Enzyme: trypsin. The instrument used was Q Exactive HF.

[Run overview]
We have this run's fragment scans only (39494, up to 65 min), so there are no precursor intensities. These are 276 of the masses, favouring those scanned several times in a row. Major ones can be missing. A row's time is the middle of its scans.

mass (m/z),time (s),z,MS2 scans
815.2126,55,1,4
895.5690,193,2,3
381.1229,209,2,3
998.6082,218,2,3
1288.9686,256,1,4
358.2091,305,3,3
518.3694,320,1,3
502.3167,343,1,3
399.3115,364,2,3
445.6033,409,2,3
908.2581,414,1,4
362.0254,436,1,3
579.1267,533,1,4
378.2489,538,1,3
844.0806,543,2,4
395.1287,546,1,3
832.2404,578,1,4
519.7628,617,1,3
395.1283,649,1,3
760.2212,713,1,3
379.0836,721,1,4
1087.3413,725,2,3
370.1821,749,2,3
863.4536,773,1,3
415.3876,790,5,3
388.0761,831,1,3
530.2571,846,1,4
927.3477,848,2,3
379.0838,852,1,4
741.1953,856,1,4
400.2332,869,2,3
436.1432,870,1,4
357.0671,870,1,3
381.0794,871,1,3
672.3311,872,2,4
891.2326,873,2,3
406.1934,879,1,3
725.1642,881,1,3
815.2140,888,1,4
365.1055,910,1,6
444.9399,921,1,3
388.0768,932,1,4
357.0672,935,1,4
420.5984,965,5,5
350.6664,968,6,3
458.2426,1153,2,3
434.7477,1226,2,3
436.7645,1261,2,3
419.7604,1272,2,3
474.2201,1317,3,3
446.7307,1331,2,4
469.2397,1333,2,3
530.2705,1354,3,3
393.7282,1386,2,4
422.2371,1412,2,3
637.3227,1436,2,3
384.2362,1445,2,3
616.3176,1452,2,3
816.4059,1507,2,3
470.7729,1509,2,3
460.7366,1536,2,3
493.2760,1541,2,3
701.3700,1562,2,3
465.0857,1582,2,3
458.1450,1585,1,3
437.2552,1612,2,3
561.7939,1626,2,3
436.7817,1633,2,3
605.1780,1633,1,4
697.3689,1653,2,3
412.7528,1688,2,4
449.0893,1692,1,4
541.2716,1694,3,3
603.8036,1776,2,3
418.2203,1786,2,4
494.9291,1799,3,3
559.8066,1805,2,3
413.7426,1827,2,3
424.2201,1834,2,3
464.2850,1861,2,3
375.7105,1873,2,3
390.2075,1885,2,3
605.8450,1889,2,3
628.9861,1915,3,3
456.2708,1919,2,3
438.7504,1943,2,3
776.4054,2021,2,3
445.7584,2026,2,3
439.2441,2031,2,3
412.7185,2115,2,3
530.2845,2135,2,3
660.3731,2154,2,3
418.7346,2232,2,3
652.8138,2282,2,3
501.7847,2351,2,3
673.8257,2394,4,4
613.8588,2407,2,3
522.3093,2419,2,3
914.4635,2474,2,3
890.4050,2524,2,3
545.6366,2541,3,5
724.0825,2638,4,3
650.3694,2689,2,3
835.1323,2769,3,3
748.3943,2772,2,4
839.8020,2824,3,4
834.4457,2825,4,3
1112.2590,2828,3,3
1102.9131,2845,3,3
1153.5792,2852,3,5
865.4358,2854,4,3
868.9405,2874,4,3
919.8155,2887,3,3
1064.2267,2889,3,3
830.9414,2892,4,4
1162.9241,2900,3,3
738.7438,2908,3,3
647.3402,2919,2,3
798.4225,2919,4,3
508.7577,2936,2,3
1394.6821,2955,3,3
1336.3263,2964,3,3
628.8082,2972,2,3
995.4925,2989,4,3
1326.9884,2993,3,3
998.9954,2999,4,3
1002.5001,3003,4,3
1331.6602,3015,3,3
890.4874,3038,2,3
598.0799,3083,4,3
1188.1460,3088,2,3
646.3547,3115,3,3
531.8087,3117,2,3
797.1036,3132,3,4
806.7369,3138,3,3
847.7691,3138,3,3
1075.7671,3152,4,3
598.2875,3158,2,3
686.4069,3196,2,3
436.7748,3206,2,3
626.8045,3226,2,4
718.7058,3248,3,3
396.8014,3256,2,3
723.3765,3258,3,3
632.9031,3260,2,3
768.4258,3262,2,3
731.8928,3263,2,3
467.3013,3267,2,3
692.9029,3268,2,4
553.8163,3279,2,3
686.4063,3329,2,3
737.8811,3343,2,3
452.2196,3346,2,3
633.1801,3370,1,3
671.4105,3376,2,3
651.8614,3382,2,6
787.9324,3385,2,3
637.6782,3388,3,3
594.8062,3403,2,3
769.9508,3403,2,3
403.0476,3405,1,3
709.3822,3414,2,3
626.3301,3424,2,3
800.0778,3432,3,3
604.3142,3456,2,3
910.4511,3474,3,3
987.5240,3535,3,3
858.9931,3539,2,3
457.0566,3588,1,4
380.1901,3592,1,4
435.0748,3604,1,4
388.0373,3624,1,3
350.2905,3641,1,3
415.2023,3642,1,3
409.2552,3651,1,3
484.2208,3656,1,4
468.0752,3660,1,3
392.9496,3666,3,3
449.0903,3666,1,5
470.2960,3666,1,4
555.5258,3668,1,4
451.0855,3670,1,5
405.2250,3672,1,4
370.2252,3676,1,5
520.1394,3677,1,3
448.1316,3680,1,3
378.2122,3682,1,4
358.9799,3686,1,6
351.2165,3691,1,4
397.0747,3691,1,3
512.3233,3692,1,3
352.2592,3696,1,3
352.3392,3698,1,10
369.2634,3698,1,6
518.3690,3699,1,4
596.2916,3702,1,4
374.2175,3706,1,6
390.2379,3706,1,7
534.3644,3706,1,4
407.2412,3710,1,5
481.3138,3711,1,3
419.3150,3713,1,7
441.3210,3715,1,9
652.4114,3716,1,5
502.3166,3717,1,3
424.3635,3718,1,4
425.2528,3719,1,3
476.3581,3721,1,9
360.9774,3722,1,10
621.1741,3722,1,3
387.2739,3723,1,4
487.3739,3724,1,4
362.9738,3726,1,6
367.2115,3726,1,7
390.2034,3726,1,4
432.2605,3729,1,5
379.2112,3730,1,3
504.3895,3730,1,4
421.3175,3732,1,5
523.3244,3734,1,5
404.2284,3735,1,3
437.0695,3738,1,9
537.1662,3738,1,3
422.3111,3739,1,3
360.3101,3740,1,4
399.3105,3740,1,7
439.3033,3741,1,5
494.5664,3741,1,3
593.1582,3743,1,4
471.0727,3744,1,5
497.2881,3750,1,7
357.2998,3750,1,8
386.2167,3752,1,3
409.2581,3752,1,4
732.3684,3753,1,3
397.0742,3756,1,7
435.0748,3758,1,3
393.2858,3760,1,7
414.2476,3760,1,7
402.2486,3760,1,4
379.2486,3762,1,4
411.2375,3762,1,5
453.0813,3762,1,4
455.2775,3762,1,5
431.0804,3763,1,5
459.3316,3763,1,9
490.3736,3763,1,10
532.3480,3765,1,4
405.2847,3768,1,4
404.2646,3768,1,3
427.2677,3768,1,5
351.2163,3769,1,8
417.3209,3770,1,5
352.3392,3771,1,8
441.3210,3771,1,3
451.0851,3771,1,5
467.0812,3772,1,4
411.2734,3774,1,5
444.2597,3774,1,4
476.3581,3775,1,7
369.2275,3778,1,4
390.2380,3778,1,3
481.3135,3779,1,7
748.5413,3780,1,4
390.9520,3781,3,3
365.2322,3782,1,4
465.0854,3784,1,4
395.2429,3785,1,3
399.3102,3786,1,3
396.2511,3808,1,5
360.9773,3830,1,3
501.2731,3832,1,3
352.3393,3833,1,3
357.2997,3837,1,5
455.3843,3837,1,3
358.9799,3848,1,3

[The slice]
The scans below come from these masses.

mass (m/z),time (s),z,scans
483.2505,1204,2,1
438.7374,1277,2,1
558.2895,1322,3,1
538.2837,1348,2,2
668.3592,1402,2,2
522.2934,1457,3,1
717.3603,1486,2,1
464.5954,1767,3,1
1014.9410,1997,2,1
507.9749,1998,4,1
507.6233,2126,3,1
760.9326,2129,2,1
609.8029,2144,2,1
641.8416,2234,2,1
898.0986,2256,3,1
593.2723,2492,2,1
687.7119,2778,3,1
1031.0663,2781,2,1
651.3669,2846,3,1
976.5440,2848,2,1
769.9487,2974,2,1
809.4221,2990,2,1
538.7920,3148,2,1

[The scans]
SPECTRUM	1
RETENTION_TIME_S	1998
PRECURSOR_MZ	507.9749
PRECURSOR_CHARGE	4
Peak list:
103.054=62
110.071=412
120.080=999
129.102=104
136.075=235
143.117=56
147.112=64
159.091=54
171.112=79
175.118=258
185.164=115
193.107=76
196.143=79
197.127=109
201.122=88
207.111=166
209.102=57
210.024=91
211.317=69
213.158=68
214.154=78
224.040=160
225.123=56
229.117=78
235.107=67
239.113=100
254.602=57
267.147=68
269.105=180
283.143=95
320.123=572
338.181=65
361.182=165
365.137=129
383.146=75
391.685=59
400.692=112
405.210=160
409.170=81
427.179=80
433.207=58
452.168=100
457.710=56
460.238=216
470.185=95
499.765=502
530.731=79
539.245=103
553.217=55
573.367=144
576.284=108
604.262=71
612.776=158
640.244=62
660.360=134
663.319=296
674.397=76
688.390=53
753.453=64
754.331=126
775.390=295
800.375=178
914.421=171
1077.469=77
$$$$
Proposed sequence: HMNSTSFFYNHSSQWR
Probability: 0.99
Close rivals: none
Peaks accounted for: 120.08 Imm-F; 110.07 Imm-H; 663.32 y5; 175.12 y1; 136.08 Imm-Y; 269.11 b2; 800.38 y6; 914.42 y7; 207.11 int(SF-CO); 612.78 y9++; 365.14 b3-H2O; 400.69 y6++; 576.28 y4; 539.25 y8++; 452.17 b4-H2O; 470.19 b4; 530.73 y8-NH3++; 1077.47 y8; 383.15 b3; 604.26 y9-NH3++; 235.11 int(SF); 640.24 b6-H2O; 391.69 y6-H2O++; 457.71 y7++; 553.22 b5-H2O; 159.09 Imm-W

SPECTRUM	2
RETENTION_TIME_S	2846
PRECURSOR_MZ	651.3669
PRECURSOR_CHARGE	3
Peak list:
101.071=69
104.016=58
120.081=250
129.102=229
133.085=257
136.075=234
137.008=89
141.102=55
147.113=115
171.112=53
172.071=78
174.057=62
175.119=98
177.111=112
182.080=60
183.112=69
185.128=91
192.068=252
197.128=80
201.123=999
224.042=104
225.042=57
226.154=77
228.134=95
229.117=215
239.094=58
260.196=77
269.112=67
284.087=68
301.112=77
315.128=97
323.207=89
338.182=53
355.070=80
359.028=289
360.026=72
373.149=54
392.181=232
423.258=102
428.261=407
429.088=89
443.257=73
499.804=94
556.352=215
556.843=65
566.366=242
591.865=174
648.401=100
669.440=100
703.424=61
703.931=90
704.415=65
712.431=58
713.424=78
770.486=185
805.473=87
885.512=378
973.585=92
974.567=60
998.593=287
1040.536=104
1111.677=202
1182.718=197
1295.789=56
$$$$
Proposed sequence: DLNGEQLALIDTIKPGVR
Probability: 0.99
Close rivals: none
Peaks accounted for: 201.12 a2; 428.26 y4; 885.51 y8; 998.59 y9; 556.35 y5; 229.12 b2; 1111.68 y10; 1182.72 y11; 770.49 y7; 591.87 y11++; 669.44 y6; 648.40 y12++; 175.12 y1; 315.13 int(GEQ); 228.13 int(LN); 499.80 y9++; 185.13 int(LA); 703.93 y13-H2O++ 13C; 805.47 y15++; 172.07 int(NG); 226.15 int(KP); 301.11 int(NGE); 443.26 y8++; 101.07 Imm-Q; 703.42 y13-H2O++; 712.43 y13++; 1295.79 y12

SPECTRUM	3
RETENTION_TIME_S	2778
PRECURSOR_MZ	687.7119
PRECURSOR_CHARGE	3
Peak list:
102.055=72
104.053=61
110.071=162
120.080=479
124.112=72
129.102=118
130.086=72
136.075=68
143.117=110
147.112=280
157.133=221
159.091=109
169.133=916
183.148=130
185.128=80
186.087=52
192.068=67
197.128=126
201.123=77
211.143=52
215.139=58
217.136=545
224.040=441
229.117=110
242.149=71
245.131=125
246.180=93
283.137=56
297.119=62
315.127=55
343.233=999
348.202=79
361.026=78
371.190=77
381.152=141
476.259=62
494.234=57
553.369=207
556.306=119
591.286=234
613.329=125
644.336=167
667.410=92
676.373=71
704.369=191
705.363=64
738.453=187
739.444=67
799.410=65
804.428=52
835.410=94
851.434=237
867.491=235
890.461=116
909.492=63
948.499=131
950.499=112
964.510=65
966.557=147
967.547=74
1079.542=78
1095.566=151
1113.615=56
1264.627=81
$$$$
Proposed sequence: LMPLHQDLFVEANPIPVK
Probability: 0.99
Close rivals: none
Peaks accounted for: 343.23 y3; 169.13 int(PV-CO); 217.14 a2; 120.08 Imm-F; 147.11 y1; 851.43 b15-NH3++; 867.49 y8; 591.29 int(PLHQD); 553.37 y5; 704.37 int(PLHQDL); 738.45 y7; 110.07 Imm-H; 1095.57 b9; 966.56 y9; 381.15 int(HQD); 948.50 b8; 183.15 int(PL-CO); 197.13 int(PV); 245.13 b2; 129.10 y1-H2O; 229.12 int(DL); 835.41 b7; 246.18 y2; 667.41 y6; 348.20 int(PLH); 201.12 int(DL-CO); 102.06 Imm-E; 130.09 y1-NH3; 476.26 int(PLHQ); 297.12 int(EAN-H2O); 104.05 Imm-M; 494.23 int(LHQD); 283.14 int(ANP); 315.13 int(EAN); 211.14 int(PL); 186.09 int(AN)

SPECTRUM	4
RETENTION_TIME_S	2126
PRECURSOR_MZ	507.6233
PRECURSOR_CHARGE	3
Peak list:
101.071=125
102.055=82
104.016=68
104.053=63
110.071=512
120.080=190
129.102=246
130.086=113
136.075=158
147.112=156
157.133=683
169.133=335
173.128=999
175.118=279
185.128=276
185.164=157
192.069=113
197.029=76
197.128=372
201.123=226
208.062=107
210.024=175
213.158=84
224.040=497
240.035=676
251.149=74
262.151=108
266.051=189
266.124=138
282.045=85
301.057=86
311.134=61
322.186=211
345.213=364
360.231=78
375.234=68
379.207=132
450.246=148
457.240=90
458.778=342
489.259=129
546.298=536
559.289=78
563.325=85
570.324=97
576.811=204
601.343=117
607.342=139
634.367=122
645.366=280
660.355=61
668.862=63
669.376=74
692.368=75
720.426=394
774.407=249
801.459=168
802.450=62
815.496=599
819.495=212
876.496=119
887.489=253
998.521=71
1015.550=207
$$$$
Proposed sequence: ALALHQIEVGNISR
Probability: 0.99
Close rivals: none
Peaks accounted for: 157.13 a2; 546.30 y5; 110.07 Imm-H; 645.37 y6; 175.12 y1; 185.13 b2; 887.49 y8; 774.41 y7; 322.19 int(ALH); 1015.55 y9; 576.81 y10++; 450.25 int(ALHQ); 379.21 int(LHQ); 101.07 Imm-Q; 634.37 b6; 876.50 b8; 262.15 y2; 102.06 Imm-E; 998.52 y9-NH3; 375.23 y3; 668.86 y12++; 660.36 y12-NH3++
Probably co-isolated: VPVIYVPTK, 2+, precursor 508.31. Ions: 147.11 y1; 197.13 b2; 345.21 y3; 607.34 y5; 720.43 y6; 819.50 y7

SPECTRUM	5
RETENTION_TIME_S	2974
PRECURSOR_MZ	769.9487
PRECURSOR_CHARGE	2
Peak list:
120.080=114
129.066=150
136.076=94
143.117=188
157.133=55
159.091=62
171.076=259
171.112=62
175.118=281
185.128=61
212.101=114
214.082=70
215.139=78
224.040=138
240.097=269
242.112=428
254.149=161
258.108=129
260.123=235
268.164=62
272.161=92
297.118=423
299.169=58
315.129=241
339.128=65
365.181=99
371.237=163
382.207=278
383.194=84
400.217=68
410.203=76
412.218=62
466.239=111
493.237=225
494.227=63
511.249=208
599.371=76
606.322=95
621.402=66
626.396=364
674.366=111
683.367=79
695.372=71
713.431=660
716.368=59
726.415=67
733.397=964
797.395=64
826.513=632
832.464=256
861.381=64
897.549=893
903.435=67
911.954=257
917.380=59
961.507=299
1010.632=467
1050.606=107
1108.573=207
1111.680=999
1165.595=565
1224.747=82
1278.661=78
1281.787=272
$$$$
Proposed sequence: EQGITLALSPVALAR
Probability: 0.99
Close rivals: none
Peaks accounted for: 1111.68 y11; 897.55 y9; 713.43 y7; 826.51 y8; 1010.63 y10; 297.12 b3-H2O; 626.40 y6; 175.12 y1; 1281.79 y13; 240.10 b2-H2O; 315.13 b3; 511.25 b5-H2O; 143.12 int(GI-CO); 254.15 int(GIT-H2O); 258.11 b2; 272.16 int(GIT); 215.14 int(IT); 410.20 b4-H2O; 695.37 b7-H2O; 400.22 int(QGIT); 268.16 int(PVA); 171.11 int(GI); 185.13 int(LA); 299.17 int(QGI); 157.13 int(LA-CO)
Probably co-isolated: TSALGFEVPGIYAGR, 2+, precursor 769.41. Ions: 260.12 b3; 466.24 y4; 733.40 y7; 832.46 y8; 961.51 y9; 1108.57 y10; 1165.60 y11

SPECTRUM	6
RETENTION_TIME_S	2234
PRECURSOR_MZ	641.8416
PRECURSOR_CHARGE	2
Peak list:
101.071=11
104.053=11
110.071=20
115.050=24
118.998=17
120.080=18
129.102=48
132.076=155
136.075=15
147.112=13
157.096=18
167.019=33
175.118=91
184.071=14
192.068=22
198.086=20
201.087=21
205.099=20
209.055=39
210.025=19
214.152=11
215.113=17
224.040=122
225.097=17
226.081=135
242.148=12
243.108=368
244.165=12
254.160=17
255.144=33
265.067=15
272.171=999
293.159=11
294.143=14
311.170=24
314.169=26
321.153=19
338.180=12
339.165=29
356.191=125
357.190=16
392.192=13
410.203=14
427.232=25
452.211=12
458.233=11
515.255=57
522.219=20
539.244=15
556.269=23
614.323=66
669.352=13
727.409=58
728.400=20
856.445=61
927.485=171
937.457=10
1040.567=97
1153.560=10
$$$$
Proposed sequence: NQIAELVGADPR
Probability: 0.99
Close rivals: none
Peaks accounted for: 272.17 y2; 243.11 b2; 927.49 y9; 226.08 b2-NH3; 356.19 b3; 1040.57 y10; 175.12 y1; 614.32 y6; 856.45 y8; 727.41 y7; 515.26 y5; 129.10 int(VG-CO); 255.14 y2-NH3; 339.17 b3-NH3; 314.17 int(IAE); 427.23 b4; 556.27 b5; 201.09 int(AE); 157.10 int(VG); 254.16 y2-H2O; 215.11 a2; 225.10 b2-H2O; 539.24 b5-NH3; 410.20 b4-NH3; 669.35 b6; 242.15 int(QI); 338.18 b3-H2O; 214.15 int(QI-CO); 101.07 Imm-Q; 458.23 y4

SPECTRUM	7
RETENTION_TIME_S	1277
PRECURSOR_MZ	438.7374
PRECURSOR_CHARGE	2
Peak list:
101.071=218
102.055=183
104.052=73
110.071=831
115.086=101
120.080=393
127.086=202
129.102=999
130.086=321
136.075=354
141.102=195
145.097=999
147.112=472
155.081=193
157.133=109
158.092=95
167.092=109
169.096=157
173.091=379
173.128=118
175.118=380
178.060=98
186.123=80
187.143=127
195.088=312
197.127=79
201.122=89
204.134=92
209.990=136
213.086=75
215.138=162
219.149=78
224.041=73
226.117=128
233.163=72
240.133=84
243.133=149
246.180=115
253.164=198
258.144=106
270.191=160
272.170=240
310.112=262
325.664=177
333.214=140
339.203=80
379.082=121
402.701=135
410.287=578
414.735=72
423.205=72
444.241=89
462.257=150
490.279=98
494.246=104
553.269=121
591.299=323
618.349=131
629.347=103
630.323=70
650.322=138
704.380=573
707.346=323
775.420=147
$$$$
Proposed sequence: TALEESVK
Probability: 0.99
Close rivals: none
Peaks accounted for: 129.10 y1-H2O; 145.10 a2; 704.38 y6; 147.11 y1; 173.09 b2; 591.30 y5; 130.09 y1-NH3; 155.08 b2-H2O; 102.06 Imm-E; 462.26 y4; 775.42 y7; 333.21 y3; 246.18 y2; 444.24 y4-H2O

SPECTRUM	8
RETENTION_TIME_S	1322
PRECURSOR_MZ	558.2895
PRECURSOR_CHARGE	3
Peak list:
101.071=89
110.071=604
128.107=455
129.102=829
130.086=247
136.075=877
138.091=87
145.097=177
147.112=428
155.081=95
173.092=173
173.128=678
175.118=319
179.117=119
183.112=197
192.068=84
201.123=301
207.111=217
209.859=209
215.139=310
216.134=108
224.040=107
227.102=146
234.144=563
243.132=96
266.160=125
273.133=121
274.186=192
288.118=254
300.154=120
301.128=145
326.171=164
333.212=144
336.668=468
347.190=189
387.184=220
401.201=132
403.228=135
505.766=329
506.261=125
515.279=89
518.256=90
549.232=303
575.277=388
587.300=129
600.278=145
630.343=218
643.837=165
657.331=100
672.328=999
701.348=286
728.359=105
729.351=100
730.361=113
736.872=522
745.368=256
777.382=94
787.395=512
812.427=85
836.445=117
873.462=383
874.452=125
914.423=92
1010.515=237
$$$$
Proposed sequence: VTADLYHKDAPEVSK
Probability: 0.99
Close rivals: none
Peaks accounted for: 136.08 Imm-Y; 129.10 y1-H2O; 173.13 a2; 110.07 Imm-H; 234.14 y2; 736.87 y13++; 787.40 y14++; 147.11 y1; 873.46 y8; 505.77 y9++; 201.12 b2; 701.35 y12++; 745.37 y7; 288.12 int(TAD); 130.09 y1-NH3; 1010.52 y9; 387.18 b4; 630.34 y6; 183.11 b2-H2O; 145.10 int(TA-CO); 173.09 int(TA); 643.84 y11++; 326.17 int(PEV); 227.10 int(PE); 301.13 int(YH); 333.21 y3; 401.20 int(TADL); 587.30 y10++; 266.16 int(HK); 273.13 int(YH-CO); 300.15 int(ADL); 216.13 y2-H2O; 155.08 int(TA-H2O)

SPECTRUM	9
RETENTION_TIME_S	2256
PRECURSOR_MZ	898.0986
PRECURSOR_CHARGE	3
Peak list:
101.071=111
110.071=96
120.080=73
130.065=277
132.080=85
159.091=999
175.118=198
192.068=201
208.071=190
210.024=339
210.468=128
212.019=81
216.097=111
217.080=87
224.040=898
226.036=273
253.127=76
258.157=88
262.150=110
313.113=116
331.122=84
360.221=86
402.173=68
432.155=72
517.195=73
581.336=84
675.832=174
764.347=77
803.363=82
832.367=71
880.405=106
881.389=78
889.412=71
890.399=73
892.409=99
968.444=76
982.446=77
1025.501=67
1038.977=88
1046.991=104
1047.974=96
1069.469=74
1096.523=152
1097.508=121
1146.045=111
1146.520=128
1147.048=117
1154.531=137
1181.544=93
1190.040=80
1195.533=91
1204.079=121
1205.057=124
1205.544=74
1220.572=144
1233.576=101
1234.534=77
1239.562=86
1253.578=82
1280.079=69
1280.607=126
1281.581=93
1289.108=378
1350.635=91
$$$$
Proposed sequence: unknown

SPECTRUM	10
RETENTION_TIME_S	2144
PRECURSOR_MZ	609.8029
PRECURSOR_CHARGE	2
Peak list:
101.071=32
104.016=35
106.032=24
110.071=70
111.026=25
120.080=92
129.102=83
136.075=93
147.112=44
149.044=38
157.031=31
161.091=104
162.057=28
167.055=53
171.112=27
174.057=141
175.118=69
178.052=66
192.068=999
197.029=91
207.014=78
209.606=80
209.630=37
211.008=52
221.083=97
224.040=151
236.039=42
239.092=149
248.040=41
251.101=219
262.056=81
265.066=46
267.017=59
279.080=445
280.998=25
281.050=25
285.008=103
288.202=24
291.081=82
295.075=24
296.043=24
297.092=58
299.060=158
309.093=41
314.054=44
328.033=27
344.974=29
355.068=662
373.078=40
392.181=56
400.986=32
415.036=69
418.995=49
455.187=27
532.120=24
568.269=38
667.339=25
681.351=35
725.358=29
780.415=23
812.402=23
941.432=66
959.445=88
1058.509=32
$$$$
Proposed sequence: DYLITHSEVAA
Probability: 0.30
Close rivals: anything else (confidence 0.70)
Peaks accounted for: 251.10 a2; 161.09 y2; 136.08 Imm-Y; 959.45 b8; 110.07 Imm-H; 941.43 b8-H2O; 392.18 b3; 1058.51 b9; 725.36 b6-H2O; 812.40 b7-H2O

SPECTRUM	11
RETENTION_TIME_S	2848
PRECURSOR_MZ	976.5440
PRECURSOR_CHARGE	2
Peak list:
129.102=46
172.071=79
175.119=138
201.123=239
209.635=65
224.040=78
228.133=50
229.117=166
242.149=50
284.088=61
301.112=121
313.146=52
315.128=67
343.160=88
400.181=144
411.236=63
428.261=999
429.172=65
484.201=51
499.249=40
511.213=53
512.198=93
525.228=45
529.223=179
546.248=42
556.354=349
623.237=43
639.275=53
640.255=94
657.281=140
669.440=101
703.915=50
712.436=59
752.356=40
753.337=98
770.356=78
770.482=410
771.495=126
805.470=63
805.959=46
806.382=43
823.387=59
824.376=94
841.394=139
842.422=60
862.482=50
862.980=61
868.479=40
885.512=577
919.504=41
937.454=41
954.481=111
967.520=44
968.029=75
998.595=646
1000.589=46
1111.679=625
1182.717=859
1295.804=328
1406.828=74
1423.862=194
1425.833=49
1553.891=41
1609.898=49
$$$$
Same neutral mass as scan 2, in a different charge state and at about the same time. Recurring here: that scan's y7, y8, y9, y10, y11, y12, y13++ and y15++.
Proposed sequence: DLNGEQLALIDTIKPGVR
Probability: 0.99
Close rivals: none
Peaks accounted for: 428.26 y4; 1182.72 y11; 998.60 y9; 1111.68 y10; 885.51 y8; 770.48 y7; 556.35 y5; 1295.80 y12; 201.12 a2; 1423.86 y13; 529.22 b5; 229.12 b2; 400.18 b4; 657.28 b6; 841.39 b8; 175.12 y1; 301.11 int(NGE); 954.48 b9; 669.44 y6; 753.34 b7-NH3; 640.26 b6-NH3; 824.38 b8-NH3; 512.20 b5-NH3; 343.16 b3; 172.07 int(NG); 770.36 b7; 968.03 p-NH3++; 1406.83 y13-NH3; 315.13 int(GEQ); 429.17 int(NGEQ); 805.47 y15++; 411.24 y4-NH3; 862.98 y16++ 13C; 712.44 y13++; 823.39 b8-H2O; 511.21 b5-H2O; 639.28 b6-H2O; 228.13 int(LN); 703.92 y13-NH3++; 862.48 y16++; 242.15 int(QL); 1609.90 y15; 967.52 p-H2O++; 937.45 b9-NH3; 868.48 y8-NH3; 752.36 b7-H2O

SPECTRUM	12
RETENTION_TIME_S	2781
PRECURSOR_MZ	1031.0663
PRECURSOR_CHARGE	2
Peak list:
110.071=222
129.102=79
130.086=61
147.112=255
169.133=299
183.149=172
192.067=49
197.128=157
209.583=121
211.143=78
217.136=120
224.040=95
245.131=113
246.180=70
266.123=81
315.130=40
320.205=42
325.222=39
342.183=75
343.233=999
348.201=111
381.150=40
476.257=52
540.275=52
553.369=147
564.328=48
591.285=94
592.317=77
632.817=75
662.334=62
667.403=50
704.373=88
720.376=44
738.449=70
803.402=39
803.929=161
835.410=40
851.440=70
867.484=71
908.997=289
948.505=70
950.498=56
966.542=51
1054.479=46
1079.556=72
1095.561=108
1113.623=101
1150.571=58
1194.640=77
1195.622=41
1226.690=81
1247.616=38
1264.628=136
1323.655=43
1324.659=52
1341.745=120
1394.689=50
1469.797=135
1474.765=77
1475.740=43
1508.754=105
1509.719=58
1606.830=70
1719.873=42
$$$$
Same neutral mass as scan 3, in a different charge state and at about the same time. Recurring here: that scan's y1, y2, y3, y5, y6, y7, y8 and y9.
Proposed sequence: LMPLHQDLFVEANPIPVK
Probability: 0.99
Close rivals: none
Peaks accounted for: 343.23 y3; 169.13 int(PV-CO); 909.00 y16++; 147.11 y1; 110.07 Imm-H; 183.15 int(PL-CO); 803.93 y14++; 197.13 int(PV); 553.37 y5; 1469.80 y13; 1341.75 y12; 217.14 a2; 245.13 b2; 348.20 int(PLH); 1095.56 b9; 1508.75 b13; 1113.62 y10; 591.29 int(PLHQD); 704.37 int(PLHQDL); 266.12 int(HQ); 1226.69 y11; 129.10 y1-H2O; 211.14 int(PL); 592.32 b5; 1194.64 b10; 342.18 b3; 867.48 y8; 948.51 b8; 1606.83 y14; 851.44 b15-NH3++; 738.45 y7; 246.18 y2; 662.33 b11++; 130.09 y1-NH3; 476.26 int(PLHQ); 1324.66 b11 13C; 966.54 y9; 667.40 y6; 1394.69 b12; 564.33 a5; 720.38 b6; 1323.66 b11; 835.41 b7; 315.13 int(EAN); 381.15 int(HQD); 325.22 y3-H2O; 803.40 b14++

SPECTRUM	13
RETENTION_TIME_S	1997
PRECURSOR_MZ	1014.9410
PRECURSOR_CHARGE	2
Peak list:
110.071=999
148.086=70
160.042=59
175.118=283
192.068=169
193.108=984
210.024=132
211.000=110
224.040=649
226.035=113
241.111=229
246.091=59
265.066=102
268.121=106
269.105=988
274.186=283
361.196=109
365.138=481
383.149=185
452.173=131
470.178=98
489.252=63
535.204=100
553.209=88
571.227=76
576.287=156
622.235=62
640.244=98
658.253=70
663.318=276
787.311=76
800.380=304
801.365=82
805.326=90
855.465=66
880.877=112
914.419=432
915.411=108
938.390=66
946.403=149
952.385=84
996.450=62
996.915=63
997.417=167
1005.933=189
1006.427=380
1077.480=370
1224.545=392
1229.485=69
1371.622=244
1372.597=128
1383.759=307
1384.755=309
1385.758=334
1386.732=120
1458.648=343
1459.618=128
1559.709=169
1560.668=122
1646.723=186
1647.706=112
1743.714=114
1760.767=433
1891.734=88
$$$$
The same neutral mass as scan 1, in a different charge state and at about the same time. Shared peaks include that scan's b3, b4, y1, y4, y5, y6, y7 and y8.
Proposed sequence: HMNSTSFFYNHSSQWR
Probability: 0.99
Close rivals: none
Peaks accounted for: 110.07 Imm-H; 269.11 b2; 365.14 b3-H2O; 1760.77 y14; 914.42 y7; 1224.55 y9; 1006.43 p-NH3++; 1077.48 y8; 1458.65 y11; 800.38 y6; 175.12 y1; 663.32 y5; 1371.62 y10; 241.11 a2; 1005.93 p-H2O++; 1646.72 y13; 383.15 b3; 1559.71 y12; 576.29 y4; 946.40 y15++; 452.17 b4-H2O; 880.88 y14++; 361.20 y2; 470.18 b4; 640.24 b6-H2O; 805.33 b7; 553.21 b5-H2O; 952.39 b8; 571.23 b5; 787.31 b7-H2O; 658.25 b6; 1229.49 b10; 489.25 y3; 246.09 int(MN)

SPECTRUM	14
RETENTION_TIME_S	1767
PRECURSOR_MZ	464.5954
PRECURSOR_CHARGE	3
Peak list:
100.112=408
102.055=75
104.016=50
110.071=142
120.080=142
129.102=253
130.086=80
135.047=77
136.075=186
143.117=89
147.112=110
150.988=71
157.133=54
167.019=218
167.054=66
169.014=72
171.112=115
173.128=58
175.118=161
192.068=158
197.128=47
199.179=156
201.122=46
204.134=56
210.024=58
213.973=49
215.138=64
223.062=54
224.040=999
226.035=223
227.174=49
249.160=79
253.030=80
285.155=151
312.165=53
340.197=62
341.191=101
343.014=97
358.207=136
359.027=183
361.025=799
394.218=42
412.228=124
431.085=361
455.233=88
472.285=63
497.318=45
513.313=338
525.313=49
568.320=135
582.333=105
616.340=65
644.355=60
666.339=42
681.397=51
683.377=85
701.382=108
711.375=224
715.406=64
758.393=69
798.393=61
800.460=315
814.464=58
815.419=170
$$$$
Proposed sequence: GRPTIGEILNHGK
Probability: 0.90
Close rivals: none
Peaks accounted for: 129.10 y1-H2O; 711.38 b7; 110.07 Imm-H; 568.32 y5; 412.23 b4; 147.11 y1; 582.33 b6; 341.19 y3; 455.23 y4; 683.38 a7; 130.09 y1-NH3; 102.06 Imm-E; 204.13 y2; 681.40 y6; 525.31 b5; 497.32 a5; 394.22 b4-H2O
Probably co-isolated: LGNMPQIR, 2+, precursor 464.76. Ions: 171.11 b2; 175.12 y1; 285.16 b3; 513.31 y4; 644.36 y5; 758.39 y6; 815.42 y7

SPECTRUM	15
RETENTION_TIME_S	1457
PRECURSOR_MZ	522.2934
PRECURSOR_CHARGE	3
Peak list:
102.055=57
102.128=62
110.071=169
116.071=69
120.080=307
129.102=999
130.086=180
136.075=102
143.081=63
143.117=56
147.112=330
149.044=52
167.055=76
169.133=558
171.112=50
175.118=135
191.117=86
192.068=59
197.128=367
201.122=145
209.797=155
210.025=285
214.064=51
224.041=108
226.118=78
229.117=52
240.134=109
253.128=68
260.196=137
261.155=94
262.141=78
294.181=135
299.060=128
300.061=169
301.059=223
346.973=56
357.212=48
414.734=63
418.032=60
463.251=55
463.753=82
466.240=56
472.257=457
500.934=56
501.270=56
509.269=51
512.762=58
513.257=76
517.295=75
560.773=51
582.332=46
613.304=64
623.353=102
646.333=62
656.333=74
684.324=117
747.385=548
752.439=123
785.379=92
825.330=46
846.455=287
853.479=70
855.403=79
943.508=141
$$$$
Proposed sequence: no peptide assigned

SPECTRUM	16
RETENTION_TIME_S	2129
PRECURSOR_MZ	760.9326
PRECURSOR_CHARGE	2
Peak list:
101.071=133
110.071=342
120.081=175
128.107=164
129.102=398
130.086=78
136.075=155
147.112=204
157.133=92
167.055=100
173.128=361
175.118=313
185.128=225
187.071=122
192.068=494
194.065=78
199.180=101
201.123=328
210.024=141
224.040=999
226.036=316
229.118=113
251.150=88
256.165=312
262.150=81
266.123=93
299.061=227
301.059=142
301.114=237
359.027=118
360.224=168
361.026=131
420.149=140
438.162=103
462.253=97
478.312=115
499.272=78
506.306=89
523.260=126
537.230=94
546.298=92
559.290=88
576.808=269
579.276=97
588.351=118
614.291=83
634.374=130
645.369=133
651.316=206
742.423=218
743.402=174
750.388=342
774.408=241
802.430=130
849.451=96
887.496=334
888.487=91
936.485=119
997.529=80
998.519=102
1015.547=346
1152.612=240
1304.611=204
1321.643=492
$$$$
Same neutral mass as scan 4, at another charge and at about the same time. Recurring here: scan 4's y1, y2, y5, y6, y7, y8, y9 and y10++.
Proposed sequence: ALALHQIEVGNISR
Probability: 0.99
Close rivals: none
Peaks accounted for: 1015.55 y9; 110.07 Imm-H; 887.50 y8; 175.12 y1; 256.17 b3; 576.81 y10++; 774.41 y7; 1152.61 y10; 185.13 b2; 101.07 Imm-Q; 645.37 y6; 478.31 a5; 998.52 y9-NH3; 546.30 y5; 157.13 a2; 506.31 b5; 262.15 y2; 499.27 y9-H2O++

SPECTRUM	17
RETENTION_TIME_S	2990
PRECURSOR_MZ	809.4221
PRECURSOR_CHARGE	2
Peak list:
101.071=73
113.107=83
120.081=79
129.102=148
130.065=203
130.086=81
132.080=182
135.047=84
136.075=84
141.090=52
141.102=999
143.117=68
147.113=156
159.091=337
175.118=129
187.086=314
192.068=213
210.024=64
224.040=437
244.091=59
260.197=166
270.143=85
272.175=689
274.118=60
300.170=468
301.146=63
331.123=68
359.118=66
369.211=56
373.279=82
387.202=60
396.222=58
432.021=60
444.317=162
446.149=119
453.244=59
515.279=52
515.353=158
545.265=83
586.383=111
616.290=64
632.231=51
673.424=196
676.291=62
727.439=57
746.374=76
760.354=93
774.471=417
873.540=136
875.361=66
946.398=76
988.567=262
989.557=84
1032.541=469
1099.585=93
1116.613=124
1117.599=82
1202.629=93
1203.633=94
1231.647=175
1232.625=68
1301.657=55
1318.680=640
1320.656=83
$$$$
Proposed sequence: LWSDQDVTSAAALLK
Probability: 0.90
Close rivals: none
Peaks accounted for: 272.18 a2; 1318.68 y13; 300.17 b2; 774.47 y8; 159.09 Imm-W; 988.57 y10; 673.42 y7; 1231.65 y12; 260.20 y2; 444.32 y4; 515.35 y5; 147.11 y1; 129.10 y1-H2O; 873.54 y9; 1116.61 y11; 446.15 int(SDQD); 586.38 y6; 1099.59 y11-NH3; 373.28 y3; 130.09 y1-NH3; 101.07 Imm-Q; 331.12 int(SDQ); 359.12 int(DQD); 387.20 b3; 274.12 int(WS); 244.09 int(DQ); 1301.66 y13-NH3

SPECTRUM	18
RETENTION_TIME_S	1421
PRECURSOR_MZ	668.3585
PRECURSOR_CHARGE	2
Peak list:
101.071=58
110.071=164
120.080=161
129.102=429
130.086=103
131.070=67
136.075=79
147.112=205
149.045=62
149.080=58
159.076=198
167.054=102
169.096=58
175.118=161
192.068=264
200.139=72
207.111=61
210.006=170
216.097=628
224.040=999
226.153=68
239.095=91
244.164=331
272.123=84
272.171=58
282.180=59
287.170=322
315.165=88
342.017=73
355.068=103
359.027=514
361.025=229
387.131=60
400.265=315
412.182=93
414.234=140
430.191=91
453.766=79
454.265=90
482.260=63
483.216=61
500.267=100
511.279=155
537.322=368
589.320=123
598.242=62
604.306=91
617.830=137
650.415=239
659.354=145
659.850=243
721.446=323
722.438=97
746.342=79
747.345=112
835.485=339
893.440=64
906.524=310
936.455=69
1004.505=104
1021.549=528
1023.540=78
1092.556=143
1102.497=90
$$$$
Proposed sequence: TGGVDANALHRPK
Probability: 0.99
Close rivals: none
Peaks accounted for: 216.10 b3; 1021.55 y9; 129.10 y1-H2O; 537.32 y4; 835.49 y7; 244.16 y2; 721.45 y6; 287.17 a4; 400.27 y3; 906.52 y8; 659.85 p-NH3++; 147.11 y1; 159.08 b2; 110.07 Imm-H; 511.28 y9++; 659.35 p-H2O++; 1092.56 b11; 617.83 y12++; 589.32 y11++; 130.09 y1-NH3; 412.18 b5-H2O; 430.19 b5; 454.27 y8++ 13C; 315.17 b4; 272.12 int(GVD); 453.77 y8++; 936.46 b10; 226.15 y2-H2O; 598.24 b7-NH3; 483.22 b6-H2O

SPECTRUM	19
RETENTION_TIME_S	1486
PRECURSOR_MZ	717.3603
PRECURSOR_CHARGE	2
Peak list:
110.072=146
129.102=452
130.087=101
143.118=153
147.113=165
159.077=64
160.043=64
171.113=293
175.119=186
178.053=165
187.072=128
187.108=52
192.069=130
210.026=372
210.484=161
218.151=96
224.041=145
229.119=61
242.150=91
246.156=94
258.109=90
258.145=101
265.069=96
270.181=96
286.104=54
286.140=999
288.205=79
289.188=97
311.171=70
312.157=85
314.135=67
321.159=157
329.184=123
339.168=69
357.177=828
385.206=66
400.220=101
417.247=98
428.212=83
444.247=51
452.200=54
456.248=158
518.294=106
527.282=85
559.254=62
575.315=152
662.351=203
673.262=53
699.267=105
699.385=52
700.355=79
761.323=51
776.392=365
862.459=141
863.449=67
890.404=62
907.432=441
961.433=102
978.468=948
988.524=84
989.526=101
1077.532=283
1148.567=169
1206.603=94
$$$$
Proposed sequence: ADVAVAMNSGTQAAK
Probability: 0.90
Close rivals: none
Peaks accounted for: 286.14 b3; 978.47 y10; 357.18 b4; 129.10 y1-H2O; 907.43 y9; 776.39 y8; 171.11 int(VA); 1077.53 y11; 662.35 y7; 1148.57 y12; 147.11 y1; 456.25 b5; 143.12 int(VA-CO); 575.32 y6; 187.07 b2; 329.18 a4; 518.29 y5; 961.43 y10-NH3; 258.15 a3; 130.09 y1-NH3; 400.22 y4-NH3; 417.25 y4; 289.19 y3; 270.18 int(VAV); 218.15 y2; 242.15 int(AVA); 527.28 b6; 339.17 b4-H2O; 385.21 int(DVAV); 159.08 a2; 890.40 y9-NH3

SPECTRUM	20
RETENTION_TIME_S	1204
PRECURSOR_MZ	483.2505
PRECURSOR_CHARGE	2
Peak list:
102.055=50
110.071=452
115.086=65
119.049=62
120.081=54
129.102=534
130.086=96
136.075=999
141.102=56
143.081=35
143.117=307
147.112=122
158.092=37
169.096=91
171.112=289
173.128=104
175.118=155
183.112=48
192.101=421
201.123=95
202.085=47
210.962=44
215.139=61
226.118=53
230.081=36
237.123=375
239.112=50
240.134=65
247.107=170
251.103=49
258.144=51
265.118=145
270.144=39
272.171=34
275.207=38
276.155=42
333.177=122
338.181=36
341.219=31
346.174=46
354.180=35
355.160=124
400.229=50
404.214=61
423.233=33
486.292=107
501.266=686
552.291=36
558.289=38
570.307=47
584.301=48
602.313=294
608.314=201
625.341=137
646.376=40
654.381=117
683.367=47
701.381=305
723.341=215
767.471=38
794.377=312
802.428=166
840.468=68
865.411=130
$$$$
Proposed sequence: YTVTPAGEK
Probability: 0.99
Close rivals: none
Peaks accounted for: 136.08 Imm-Y; 501.27 y5; 129.10 y1-H2O; 237.12 a2; 701.38 y7; 602.31 y6; 247.11 b2-H2O; 802.43 y8; 265.12 b2; 355.16 int(PAGE); 333.18 y3; 147.11 y1; 173.13 int(TV-CO); 130.09 y1-NH3; 201.12 int(TV); 169.10 int(PA); 404.21 y4; 141.10 int(PA-CO); 226.12 int(PAG); 258.14 y2-H2O; 102.06 Imm-E; 584.30 y6-H2O; 183.11 int(TV-H2O); 683.37 y7-H2O; 346.17 b3-H2O; 276.16 y2; 270.14 int(TPA)

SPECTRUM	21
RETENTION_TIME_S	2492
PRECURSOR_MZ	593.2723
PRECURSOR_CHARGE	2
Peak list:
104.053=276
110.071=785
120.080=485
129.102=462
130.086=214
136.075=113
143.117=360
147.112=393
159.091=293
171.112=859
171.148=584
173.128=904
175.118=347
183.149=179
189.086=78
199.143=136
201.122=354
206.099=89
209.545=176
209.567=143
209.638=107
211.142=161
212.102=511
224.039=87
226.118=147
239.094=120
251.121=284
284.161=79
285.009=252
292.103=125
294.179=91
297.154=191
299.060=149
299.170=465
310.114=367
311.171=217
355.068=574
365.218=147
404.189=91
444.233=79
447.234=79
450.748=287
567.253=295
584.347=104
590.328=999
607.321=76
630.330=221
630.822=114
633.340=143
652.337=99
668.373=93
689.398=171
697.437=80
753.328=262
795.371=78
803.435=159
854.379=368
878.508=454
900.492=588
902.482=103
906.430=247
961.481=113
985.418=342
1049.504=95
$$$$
Proposed sequence: SIMTWYNDR
Probability: 0.99
Close rivals: none
Peaks accounted for: 173.13 a2; 854.38 y6; 201.12 b2; 175.12 y1; 985.42 y7; 567.25 y4; 159.09 Imm-W; 104.05 Imm-M; 753.33 y5; 136.08 Imm-Y; 404.19 y3

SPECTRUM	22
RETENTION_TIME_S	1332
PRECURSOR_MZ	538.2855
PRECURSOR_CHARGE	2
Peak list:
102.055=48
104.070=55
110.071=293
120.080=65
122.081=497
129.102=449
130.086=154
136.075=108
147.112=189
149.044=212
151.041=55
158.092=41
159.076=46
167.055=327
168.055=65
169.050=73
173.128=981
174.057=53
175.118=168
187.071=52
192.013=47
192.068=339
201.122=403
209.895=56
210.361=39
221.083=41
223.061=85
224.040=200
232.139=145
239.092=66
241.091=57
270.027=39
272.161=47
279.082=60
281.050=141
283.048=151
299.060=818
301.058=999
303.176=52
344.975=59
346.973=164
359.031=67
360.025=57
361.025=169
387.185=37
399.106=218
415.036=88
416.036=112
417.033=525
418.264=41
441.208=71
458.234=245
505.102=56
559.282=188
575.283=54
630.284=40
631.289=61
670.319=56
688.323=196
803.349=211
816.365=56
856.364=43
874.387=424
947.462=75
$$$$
Proposed sequence: KDDAIDSAIK
Probability: 0.90
Close rivals: none
Peaks accounted for: 129.10 y1-H2O; 147.11 y1; 130.09 y1-NH3; 947.46 y9; 816.37 b8; 418.26 y4

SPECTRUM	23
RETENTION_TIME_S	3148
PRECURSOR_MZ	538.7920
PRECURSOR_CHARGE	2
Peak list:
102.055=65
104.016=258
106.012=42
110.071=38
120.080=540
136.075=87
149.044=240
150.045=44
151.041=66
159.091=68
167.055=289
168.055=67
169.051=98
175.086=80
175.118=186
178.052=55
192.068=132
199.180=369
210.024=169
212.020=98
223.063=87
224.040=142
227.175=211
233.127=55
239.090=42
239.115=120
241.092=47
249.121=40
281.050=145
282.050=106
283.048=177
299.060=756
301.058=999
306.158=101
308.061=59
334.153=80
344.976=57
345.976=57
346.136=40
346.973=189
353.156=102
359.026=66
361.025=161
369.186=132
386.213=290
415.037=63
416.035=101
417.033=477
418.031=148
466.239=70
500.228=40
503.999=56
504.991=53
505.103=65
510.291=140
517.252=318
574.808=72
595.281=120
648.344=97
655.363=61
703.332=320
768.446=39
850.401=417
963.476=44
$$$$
Proposed sequence: LLFWMPNR
Probability: 0.90
Close rivals: none
Peaks accounted for: 120.08 Imm-F; 850.40 y6; 199.18 a2; 703.33 y5; 517.25 y4; 386.21 y3; 227.18 b2; 175.12 y1; 369.19 y3-NH3; 159.09 Imm-W; 963.48 y7; 500.23 y4-NH3

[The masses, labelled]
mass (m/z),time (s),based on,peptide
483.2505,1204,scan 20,YTVTPAGEK
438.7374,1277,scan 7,TALEESVK
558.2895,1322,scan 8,VTADLYHKDAPEVSK
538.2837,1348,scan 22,KDDAIDSAIK
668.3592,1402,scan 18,TGGVDANALHRPK
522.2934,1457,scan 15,unknown
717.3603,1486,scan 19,ADVAVAMNSGTQAAK
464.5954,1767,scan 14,GRPTIGEILNHGK
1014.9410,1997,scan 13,HMNSTSFFYNHSSQWR
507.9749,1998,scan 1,HMNSTSFFYNHSSQWR
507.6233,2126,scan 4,ALALHQIEVGNISR
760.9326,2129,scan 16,ALALHQIEVGNISR
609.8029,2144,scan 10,DYLITHSEVAA (only a guess)
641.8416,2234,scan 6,NQIAELVGADPR
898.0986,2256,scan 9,unknown
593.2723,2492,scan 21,SIMTWYNDR
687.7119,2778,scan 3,LMPLHQDLFVEANPIPVK
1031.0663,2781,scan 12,LMPLHQDLFVEANPIPVK
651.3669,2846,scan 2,DLNGEQLALIDTIKPGVR
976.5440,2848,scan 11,DLNGEQLALIDTIKPGVR
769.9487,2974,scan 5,EQGITLALSPVALAR
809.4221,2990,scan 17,LWSDQDVTSAAALLK
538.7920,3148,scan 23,LLFWMPNR